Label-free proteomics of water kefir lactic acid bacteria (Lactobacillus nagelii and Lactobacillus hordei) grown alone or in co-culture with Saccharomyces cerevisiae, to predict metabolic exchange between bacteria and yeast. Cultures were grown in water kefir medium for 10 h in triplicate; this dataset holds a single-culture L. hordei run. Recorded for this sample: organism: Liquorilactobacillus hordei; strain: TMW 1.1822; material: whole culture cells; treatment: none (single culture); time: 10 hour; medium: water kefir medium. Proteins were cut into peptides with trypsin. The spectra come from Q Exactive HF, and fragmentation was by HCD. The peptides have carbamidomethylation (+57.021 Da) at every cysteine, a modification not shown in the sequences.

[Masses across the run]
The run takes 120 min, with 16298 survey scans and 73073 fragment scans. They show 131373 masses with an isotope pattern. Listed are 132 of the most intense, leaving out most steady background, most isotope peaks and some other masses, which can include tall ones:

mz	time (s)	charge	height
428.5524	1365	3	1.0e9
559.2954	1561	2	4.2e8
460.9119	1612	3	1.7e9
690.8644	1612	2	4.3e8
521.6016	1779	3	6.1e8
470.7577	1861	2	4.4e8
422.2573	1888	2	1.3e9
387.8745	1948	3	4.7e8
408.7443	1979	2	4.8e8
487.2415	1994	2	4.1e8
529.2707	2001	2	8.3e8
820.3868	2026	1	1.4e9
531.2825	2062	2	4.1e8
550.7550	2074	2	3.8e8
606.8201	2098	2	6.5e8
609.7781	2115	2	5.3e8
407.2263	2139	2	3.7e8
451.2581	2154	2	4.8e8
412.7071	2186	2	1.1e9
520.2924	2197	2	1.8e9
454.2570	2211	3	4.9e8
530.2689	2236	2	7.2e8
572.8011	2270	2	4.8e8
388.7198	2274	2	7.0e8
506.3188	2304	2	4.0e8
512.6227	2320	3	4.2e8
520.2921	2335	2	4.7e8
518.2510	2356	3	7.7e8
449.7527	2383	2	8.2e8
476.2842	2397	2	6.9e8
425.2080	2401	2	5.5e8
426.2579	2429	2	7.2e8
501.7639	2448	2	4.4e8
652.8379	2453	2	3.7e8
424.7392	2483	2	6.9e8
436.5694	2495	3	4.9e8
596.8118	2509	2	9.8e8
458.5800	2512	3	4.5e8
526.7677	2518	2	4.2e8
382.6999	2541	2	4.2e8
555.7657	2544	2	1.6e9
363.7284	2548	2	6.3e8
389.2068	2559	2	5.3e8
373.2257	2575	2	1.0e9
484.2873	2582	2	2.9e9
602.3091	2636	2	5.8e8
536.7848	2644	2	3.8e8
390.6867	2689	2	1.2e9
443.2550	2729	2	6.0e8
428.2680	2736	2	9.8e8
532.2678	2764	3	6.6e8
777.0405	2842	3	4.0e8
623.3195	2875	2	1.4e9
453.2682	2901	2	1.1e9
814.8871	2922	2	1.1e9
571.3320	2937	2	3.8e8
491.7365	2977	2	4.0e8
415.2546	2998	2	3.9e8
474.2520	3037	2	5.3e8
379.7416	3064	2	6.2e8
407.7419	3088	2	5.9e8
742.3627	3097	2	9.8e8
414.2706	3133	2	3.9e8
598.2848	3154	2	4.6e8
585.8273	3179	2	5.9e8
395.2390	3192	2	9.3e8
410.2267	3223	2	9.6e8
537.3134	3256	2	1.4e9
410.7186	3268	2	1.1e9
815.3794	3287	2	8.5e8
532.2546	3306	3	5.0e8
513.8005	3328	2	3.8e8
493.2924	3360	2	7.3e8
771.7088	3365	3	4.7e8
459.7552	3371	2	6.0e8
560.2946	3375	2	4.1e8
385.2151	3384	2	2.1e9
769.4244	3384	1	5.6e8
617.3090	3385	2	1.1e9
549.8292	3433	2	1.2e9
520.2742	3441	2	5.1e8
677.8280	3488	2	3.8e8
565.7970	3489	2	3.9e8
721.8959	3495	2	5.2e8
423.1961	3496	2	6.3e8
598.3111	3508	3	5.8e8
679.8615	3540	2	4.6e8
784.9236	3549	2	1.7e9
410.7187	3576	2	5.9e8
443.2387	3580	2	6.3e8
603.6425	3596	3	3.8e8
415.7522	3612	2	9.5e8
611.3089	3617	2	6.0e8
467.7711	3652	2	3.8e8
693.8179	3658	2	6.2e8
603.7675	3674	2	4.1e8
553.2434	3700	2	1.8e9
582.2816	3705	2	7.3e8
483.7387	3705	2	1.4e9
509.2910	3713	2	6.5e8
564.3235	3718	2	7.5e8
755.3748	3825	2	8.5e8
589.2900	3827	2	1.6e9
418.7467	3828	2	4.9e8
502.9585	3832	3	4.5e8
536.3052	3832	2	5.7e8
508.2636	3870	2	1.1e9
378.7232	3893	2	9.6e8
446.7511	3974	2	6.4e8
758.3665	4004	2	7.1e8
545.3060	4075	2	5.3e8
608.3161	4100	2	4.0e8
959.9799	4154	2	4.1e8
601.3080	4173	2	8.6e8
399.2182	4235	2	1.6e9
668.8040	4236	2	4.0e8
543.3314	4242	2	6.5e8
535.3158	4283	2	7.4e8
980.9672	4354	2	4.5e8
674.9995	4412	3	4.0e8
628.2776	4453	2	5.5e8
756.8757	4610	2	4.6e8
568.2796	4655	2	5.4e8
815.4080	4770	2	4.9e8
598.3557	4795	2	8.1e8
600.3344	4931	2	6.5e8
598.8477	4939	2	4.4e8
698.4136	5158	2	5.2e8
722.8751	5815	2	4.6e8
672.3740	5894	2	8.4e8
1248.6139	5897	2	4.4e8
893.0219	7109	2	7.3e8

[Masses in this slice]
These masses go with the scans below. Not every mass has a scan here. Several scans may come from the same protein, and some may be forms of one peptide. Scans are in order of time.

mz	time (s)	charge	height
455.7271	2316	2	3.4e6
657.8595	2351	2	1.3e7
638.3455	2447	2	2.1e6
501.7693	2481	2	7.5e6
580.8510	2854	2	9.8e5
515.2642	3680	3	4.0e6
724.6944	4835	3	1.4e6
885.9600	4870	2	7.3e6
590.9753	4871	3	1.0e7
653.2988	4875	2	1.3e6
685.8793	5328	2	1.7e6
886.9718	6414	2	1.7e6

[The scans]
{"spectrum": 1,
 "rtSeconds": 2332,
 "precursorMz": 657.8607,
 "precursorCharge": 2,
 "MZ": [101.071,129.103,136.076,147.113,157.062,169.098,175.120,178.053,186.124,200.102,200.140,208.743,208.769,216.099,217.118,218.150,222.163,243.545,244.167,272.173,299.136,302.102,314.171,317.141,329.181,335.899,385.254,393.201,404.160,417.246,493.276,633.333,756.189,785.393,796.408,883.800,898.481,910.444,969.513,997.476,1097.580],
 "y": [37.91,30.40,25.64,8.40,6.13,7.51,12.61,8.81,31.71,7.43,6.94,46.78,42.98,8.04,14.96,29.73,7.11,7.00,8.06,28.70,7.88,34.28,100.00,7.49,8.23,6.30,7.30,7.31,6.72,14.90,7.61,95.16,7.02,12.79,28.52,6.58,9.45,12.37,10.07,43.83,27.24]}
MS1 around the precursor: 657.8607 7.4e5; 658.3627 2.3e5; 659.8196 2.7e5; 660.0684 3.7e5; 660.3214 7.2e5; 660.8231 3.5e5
Peak annotations: 101.07 -> Q immonium, 129.10 -> y1-H2O, 147.11 -> y1, 200.14 -> y2-H2O, 218.15 -> y2, 329.18 -> y3-NH3, 393.20 -> b7^2, 417.25 -> y4, 785.39 -> b7, 898.48 -> b8, 969.51 -> b9, 1097.58 -> b10
Sequence: RNEVSQAIAQAK
Probability correct: 90%
From: Serine--tRNA ligase (serS, A0A3Q8CB08, Liquorilactobacillus hordei)

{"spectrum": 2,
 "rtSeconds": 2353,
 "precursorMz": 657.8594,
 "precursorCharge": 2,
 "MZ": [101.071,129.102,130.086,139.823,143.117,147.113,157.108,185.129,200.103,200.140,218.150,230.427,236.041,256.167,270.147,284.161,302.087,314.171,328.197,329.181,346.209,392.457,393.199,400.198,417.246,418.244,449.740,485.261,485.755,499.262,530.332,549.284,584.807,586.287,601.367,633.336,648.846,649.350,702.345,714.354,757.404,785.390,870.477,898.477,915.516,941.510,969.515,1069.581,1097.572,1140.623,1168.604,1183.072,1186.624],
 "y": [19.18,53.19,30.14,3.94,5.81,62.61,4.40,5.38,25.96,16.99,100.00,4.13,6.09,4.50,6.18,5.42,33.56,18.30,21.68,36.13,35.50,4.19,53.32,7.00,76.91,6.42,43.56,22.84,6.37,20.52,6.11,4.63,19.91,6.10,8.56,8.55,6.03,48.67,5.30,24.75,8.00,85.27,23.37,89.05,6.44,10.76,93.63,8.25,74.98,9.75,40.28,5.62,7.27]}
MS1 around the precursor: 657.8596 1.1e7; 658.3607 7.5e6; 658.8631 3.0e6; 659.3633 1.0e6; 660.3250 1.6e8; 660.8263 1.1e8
Same precursor as scan 1 and at about the same time. Recurring here: that scan's b7, b7^2, b8, b9, b10, y1, y2 and y4.
Peak annotations: 101.07 -> Q immonium, 129.10 -> y1-H2O, 130.09 -> y1-NH3, 147.11 -> y1, 185.13 -> internal-AI, 200.10 -> internal-QA, 200.14 -> y2-H2O, 218.15 -> y2, 256.17 -> internal-AIA, 328.20 -> y3-H2O, 329.18 -> y3-NH3, 346.21 -> y3, 393.20 -> b7^2, 400.20 -> b3, 417.25 -> y4, 449.74 -> b8^2, 485.26 -> b9^2, 499.26 -> b4, 530.33 -> y5, 549.28 -> b10^2, 584.81 -> b11^2, 601.37 -> y6, 649.35 -> precursor-NH3^2, 714.35 -> b6, 785.39 -> b7, 870.48 -> a8, 898.48 -> b8, 969.52 -> b9, 1069.58 -> a10, 1097.57 -> b10, 1168.60 -> b11
Sequence: RNEVSQAIAQAK
Probability correct: 99%
From: Serine--tRNA ligase (serS, A0A3Q8CB08, Liquorilactobacillus hordei)

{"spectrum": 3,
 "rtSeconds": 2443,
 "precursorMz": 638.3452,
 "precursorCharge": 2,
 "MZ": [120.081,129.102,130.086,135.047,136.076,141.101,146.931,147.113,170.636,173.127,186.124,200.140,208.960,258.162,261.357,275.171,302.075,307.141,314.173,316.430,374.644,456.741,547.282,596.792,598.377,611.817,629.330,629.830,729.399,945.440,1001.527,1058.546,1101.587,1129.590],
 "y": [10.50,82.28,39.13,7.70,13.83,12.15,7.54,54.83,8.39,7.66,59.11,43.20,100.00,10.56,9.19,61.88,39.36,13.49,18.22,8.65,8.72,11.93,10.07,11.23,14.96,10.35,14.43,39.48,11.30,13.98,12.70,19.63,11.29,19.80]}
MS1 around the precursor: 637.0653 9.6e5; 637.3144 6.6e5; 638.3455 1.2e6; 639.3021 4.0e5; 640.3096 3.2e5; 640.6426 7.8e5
Peak annotations: 129.10 -> y1-H2O, 130.09 -> y1-NH3, 147.11 -> y1, 200.14 -> y2-H2O, 275.17 -> y3, 456.74 -> b8-H2O^2, 547.28 -> y6, 598.38 -> b5, 629.33 -> precursor-H2O^2, 629.83 -> precursor-NH3^2, 729.40 -> b6, 1001.53 -> b9, 1058.55 -> b10, 1101.59 -> y11-H2O, 1129.59 -> b11
Sequence: RITNIMNSAGAK
Probability correct: 90%
From: protein-glutamate O-methyltransferase (BSQ49_10890, A0A3Q8CTK3, Liquorilactobacillus hordei)

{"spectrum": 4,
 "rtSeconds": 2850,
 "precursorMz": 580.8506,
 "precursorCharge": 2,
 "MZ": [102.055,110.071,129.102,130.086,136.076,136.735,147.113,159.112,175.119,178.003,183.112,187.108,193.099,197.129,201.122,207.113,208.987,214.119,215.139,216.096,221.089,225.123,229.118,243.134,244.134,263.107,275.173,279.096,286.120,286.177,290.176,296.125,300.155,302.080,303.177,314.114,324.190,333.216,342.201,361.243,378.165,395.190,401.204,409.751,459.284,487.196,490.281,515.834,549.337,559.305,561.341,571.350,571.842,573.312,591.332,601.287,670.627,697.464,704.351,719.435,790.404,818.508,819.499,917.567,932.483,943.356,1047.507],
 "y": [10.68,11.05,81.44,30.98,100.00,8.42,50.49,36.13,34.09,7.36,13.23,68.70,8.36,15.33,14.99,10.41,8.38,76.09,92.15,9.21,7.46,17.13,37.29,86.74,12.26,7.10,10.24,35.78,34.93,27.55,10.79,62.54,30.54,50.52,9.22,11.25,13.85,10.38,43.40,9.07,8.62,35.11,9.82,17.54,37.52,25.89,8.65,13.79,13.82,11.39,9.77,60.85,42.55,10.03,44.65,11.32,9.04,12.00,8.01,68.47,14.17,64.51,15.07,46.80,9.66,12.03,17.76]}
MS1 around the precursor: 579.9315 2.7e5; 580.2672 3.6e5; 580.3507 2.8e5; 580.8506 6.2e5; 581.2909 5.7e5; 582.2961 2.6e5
Peak annotations: 102.06 -> a1, 129.10 -> y1-H2O, 130.09 -> y1-NH3, 147.11 -> y1, 215.14 -> a2, 225.12 -> b2-H2O, 243.13 -> b2, 324.19 -> b3-H2O, 342.20 -> b3, 361.24 -> y3, 409.75 -> y7^2, 459.28 -> y8^2, 490.28 -> y4, 515.83 -> y9^2, 571.35 -> precursor-H2O^2, 571.84 -> precursor-NH3^2, 591.33 -> y5, 719.44 -> y6, 818.51 -> y7, 917.57 -> y8
Sequence: ELVVKTETLK picked at isotope +1
Probability correct: 99%
From: Serine--tRNA ligase (serS, A0A3Q8CB08, Liquorilactobacillus hordei)

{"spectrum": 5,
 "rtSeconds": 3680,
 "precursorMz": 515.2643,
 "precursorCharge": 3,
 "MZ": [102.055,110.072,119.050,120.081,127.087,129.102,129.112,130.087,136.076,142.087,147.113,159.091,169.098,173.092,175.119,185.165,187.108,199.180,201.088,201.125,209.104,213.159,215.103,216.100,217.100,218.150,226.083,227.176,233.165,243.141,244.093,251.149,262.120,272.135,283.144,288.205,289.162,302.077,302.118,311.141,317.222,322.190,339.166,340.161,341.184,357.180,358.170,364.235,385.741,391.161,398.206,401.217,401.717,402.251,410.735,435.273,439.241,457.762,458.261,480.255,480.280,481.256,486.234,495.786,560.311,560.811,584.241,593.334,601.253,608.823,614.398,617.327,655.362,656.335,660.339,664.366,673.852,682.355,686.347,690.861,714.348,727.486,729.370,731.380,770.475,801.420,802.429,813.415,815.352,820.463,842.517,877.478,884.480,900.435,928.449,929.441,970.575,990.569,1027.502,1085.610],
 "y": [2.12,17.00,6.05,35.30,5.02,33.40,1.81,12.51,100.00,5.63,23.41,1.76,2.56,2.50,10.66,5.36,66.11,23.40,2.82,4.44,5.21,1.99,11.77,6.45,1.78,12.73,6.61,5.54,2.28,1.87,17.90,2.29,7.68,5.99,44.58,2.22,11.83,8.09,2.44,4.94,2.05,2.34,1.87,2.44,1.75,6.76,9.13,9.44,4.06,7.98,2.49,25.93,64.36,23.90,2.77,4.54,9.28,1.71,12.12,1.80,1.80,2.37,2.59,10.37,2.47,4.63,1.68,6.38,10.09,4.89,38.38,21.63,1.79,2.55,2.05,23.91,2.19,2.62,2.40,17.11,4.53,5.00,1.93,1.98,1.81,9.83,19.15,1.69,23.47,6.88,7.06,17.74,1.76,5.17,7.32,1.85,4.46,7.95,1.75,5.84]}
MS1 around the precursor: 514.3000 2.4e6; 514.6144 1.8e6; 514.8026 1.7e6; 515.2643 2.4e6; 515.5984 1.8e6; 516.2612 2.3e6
Peak annotations: 102.06 -> E immonium, 120.08 -> F immonium, 129.10 -> y1-H2O, 130.09 -> y1-NH3, 136.08 -> Y immonium, 147.11 -> y1, 201.13 -> y2-NH3, 218.15 -> y2, 283.14 -> a2, 311.14 -> b2, 317.22 -> y3, 339.17 -> internal-NEL-H2O, 341.18 -> internal-PDK, 357.18 -> internal-NEL, 391.16 -> internal-FNE, 398.21 -> internal-GPDK, 410.74 -> y7^2, 439.24 -> y8^2, 480.28 -> y4, 495.79 -> y9^2, 560.31 -> y10^2, 608.82 -> y11-NH3^2, 617.33 -> y11^2, 682.36 -> y12-NH3^2, 690.86 -> y12^2, 820.46 -> y7, 877.48 -> y8, 990.57 -> y9
Sequence: YFNELGPDKYVAK
Probability correct: 99%
From: protein-glutamate O-methyltransferase (BSQ49_10890, A0A3Q8CTK3, Liquorilactobacillus hordei)
Likely interfering peptide: DVGGKDQDIVLINR, 3+, precursor 514.61. Ions: 175.12 -> y1, 215.10 -> b2, 289.16 -> y2, 614.40 -> y5, 727.49 -> y6, 815.35 -> b8, 970.58 -> y8, 1027.50 -> b10

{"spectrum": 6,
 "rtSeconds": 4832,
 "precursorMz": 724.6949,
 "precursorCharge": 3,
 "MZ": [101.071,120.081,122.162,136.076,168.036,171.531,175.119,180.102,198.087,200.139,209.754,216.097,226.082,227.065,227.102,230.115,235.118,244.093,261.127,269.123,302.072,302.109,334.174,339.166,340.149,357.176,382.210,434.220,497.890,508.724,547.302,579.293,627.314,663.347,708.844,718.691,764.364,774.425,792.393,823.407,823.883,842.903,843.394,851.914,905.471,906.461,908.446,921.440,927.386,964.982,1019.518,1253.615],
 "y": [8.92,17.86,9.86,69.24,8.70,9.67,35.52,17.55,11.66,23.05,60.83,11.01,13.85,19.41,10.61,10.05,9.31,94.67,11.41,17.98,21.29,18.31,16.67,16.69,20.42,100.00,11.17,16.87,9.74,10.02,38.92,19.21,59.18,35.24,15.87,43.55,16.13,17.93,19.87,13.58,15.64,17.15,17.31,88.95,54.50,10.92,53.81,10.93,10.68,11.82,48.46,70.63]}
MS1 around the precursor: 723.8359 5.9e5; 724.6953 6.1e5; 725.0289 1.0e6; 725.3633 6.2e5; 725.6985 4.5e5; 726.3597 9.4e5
Peak annotations: 101.07 -> a1, 136.08 -> Y immonium, 175.12 -> y1, 216.10 -> a2, 226.08 -> b2-H2O, 227.07 -> b2-NH3, 230.12 -> internal-TQ, 235.12 -> internal-PH, 244.09 -> b2, 339.17 -> b3-H2O, 340.15 -> b3-NH3, 357.18 -> b3, 434.22 -> y3, 547.30 -> y4, 627.31 -> y10^2, 708.84 -> y11^2, 718.69 -> precursor-H2O^3, 764.36 -> y12-NH3^2, 774.43 -> y6, 823.41 -> y13^2, 842.90 -> y14-H2O^2, 843.39 -> y14-NH3^2, 851.91 -> y14^2, 905.47 -> y7, 908.45 -> y15^2, 964.98 -> y16^2, 1019.52 -> y8, 1253.62 -> y10
Sequence: QDLLGTQYPHNMQVIVCR
Probability correct: 99%
From: protein-glutamate O-methyltransferase (BSQ49_10890, A0A3Q8CTK3, Liquorilactobacillus hordei)

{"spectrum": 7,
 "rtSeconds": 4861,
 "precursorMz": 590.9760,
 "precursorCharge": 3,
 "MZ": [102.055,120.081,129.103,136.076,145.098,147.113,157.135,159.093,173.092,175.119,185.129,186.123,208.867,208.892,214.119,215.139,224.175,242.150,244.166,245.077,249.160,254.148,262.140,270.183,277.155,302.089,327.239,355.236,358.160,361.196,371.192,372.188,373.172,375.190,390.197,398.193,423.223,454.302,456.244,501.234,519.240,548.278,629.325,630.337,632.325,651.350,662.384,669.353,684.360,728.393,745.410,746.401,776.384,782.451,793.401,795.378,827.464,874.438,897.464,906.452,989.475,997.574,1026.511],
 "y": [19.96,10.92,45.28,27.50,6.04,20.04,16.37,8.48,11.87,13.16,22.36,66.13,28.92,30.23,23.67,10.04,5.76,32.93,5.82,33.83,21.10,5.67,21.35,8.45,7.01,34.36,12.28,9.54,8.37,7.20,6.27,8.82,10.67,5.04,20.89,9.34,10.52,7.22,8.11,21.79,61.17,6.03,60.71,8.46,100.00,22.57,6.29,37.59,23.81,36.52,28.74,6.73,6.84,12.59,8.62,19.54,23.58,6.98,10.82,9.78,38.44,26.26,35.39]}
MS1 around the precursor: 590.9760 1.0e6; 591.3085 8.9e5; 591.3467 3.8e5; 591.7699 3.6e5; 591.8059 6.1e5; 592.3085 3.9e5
Peak annotations: 102.06 -> E immonium, 129.10 -> y1-H2O, 147.11 -> y1, 186.12 -> a2, 214.12 -> b2, 215.14 -> internal-TI, 245.08 -> internal-DE, 262.14 -> y2, 358.16 -> internal-IDE, 371.19 -> internal-LEQ, 372.19 -> y3-H2O, 373.17 -> y3-NH3, 390.20 -> y3, 456.24 -> internal-KPET, 501.23 -> y4-H2O, 519.24 -> y4, 632.33 -> y5, 651.35 -> b6-H2O, 669.35 -> b6, 745.41 -> y6, 897.46 -> b8, 989.48 -> y8, 1026.51 -> b9
Sequence: NVKPETIDELLEQDK
Probability correct: 99%
From: Serine--tRNA ligase (serS, A0A3Q8CB08, Liquorilactobacillus hordei)

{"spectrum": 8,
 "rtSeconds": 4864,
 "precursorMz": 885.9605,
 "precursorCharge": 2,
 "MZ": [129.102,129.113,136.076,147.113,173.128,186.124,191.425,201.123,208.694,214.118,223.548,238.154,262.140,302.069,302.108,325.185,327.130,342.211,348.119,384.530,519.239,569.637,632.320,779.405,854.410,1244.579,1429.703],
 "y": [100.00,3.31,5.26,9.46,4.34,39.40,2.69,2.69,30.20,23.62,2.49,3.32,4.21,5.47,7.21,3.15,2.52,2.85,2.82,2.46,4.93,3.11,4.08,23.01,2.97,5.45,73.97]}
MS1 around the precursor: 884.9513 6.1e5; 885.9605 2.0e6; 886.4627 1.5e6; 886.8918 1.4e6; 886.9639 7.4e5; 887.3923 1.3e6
The same neutral mass as scan 7, at another charge and at about the same time. Recurring here: that scan's b2, y1, y2, y4 and y5.
Peak annotations: 129.10 -> y1-H2O, 147.11 -> y1, 186.12 -> a2, 214.12 -> b2, 262.14 -> y2, 325.19 -> b3-NH3, 342.21 -> b3, 519.24 -> y4, 632.32 -> y5, 779.41 -> y13^2, 1429.70 -> y12
Sequence: NVKPETIDELLEQDK
Probability correct: 90%
From: Serine--tRNA ligase (serS, A0A3Q8CB08, Liquorilactobacillus hordei)

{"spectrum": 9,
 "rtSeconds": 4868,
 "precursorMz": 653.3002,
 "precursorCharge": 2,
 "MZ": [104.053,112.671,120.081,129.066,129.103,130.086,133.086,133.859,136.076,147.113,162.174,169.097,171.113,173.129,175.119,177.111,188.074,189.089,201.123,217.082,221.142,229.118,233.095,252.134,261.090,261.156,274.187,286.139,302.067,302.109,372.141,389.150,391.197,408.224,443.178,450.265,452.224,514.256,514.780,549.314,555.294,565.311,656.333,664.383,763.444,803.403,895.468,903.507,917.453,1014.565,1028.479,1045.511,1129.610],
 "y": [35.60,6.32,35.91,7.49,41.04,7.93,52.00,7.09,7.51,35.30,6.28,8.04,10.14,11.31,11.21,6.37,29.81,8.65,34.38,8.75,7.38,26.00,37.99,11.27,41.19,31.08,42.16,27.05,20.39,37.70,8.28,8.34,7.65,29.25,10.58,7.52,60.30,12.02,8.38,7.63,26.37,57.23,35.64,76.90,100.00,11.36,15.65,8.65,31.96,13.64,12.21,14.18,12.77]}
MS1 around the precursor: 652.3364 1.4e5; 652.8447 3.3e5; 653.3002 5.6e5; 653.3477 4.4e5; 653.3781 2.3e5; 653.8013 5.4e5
Peak annotations: 104.05 -> M immonium, 120.08 -> F immonium, 129.10 -> y1-H2O, 130.09 -> y1-NH3, 147.11 -> y1, 233.10 -> a2, 261.09 -> b2, 261.16 -> y2, 389.15 -> b3, 391.20 -> y3-NH3, 408.22 -> y3, 514.26 -> y8-H2O^2, 555.29 -> y4, 656.33 -> y5, 803.40 -> y6, 917.45 -> y7, 1028.48 -> y8-NH3, 1045.51 -> y8
Sequence: MEQNFTFFNK
Probability correct: 99%
From: protein-glutamate O-methyltransferase (BSQ49_10890, A0A3Q8CTK3, Liquorilactobacillus hordei)

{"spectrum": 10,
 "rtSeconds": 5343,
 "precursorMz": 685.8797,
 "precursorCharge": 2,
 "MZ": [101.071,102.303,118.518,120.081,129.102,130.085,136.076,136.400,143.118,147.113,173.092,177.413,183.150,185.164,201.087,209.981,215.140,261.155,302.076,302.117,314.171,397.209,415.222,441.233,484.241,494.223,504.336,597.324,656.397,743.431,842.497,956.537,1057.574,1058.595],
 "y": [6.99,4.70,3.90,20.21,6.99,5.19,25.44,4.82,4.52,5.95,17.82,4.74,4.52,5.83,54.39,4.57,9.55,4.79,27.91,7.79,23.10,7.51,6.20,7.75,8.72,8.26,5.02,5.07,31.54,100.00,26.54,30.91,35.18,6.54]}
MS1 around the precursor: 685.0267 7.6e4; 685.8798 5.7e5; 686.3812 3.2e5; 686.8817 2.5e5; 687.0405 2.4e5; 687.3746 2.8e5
Peak annotations: 129.10 -> y1-H2O, 130.09 -> y1-NH3, 147.11 -> y1, 173.09 -> a2, 201.09 -> b2, 215.14 -> internal-LT, 314.17 -> b3, 397.21 -> b4-H2O, 415.22 -> b4, 656.40 -> y6, 743.43 -> y7, 842.50 -> y8, 956.54 -> y9, 1057.57 -> y10
Sequence: AELTNVSPADLLK
Probability correct: 99%
From: protein-glutamate O-methyltransferase (BSQ49_10890, A0A3Q8CTK3, Liquorilactobacillus hordei)

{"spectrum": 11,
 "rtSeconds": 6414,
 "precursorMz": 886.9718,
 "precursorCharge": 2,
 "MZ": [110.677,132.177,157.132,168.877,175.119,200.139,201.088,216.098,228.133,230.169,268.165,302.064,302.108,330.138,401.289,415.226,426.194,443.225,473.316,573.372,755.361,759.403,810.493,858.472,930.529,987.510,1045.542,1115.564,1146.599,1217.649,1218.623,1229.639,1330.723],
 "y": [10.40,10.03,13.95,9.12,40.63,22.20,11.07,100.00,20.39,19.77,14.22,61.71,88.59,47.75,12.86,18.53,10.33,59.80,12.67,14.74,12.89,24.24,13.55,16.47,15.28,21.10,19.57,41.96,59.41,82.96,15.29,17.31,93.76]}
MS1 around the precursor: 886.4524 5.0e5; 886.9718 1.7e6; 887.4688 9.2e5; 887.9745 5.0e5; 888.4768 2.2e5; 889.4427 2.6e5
Peak annotations: 175.12 -> y1, 200.14 -> internal-NI-CO, 216.10 -> b2, 228.13 -> internal-NI, 330.14 -> b3, 415.23 -> a4, 426.19 -> b4-NH3, 443.23 -> b4, 573.37 -> y5, 930.53 -> y8, 1045.54 -> y9, 1146.60 -> y10, 1330.72 -> y12
Sequence: NTNILATDIDETILAR
Probability correct: 99%
From: protein-glutamate O-methyltransferase (BSQ49_10890, A0A3Q8CTK3, Liquorilactobacillus hordei)
Likely interfering peptide: ITAEELQEVENDLIR, 2+, precursor 886.45. Ions: 401.29 -> y3, 759.40 -> y6, 858.47 -> y7, 987.51 -> y8, 1115.56 -> y9

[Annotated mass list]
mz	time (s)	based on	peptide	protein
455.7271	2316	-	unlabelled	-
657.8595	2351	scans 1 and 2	RNEVSQAIAQAK	serS
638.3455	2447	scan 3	RITNIMNSAGAK	protein-glutamate O-methyltransferase (A0A3Q8CTK3)
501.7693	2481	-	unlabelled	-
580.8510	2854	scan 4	ELVVKTETLK picked at isotope +1	serS
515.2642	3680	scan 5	YFNELGPDKYVAK	protein-glutamate O-methyltransferase (A0A3Q8CTK3)
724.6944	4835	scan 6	QDLLGTQYPHNMQVIVCR	protein-glutamate O-methyltransferase (A0A3Q8CTK3)
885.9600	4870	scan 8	NVKPETIDELLEQDK	serS
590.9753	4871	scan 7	NVKPETIDELLEQDK	serS
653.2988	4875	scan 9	MEQNFTFFNK	protein-glutamate O-methyltransferase (A0A3Q8CTK3)
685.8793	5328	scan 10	AELTNVSPADLLK	protein-glutamate O-methyltransferase (A0A3Q8CTK3)
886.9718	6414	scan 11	NTNILATDIDETILAR	protein-glutamate O-methyltransferase (A0A3Q8CTK3)

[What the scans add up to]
- Scans 1, 2, 4, 7 and 8: 3 peptides of Serine--tRNA ligase (serS, A0A3Q8CB08, Liquorilactobacillus hordei). These scans cover residues 22-36, 40-49 and 52-63 of its 422 residues.
- Scans 3, 5, 6, 9, 10 and 11: 6 peptides of protein-glutamate O-methyltransferase (BSQ49_10890, A0A3Q8CTK3, Liquorilactobacillus hordei). These scans cover residues 1-10, 31-42, 124-139, 148-173 and 185-202 of its 257 residues.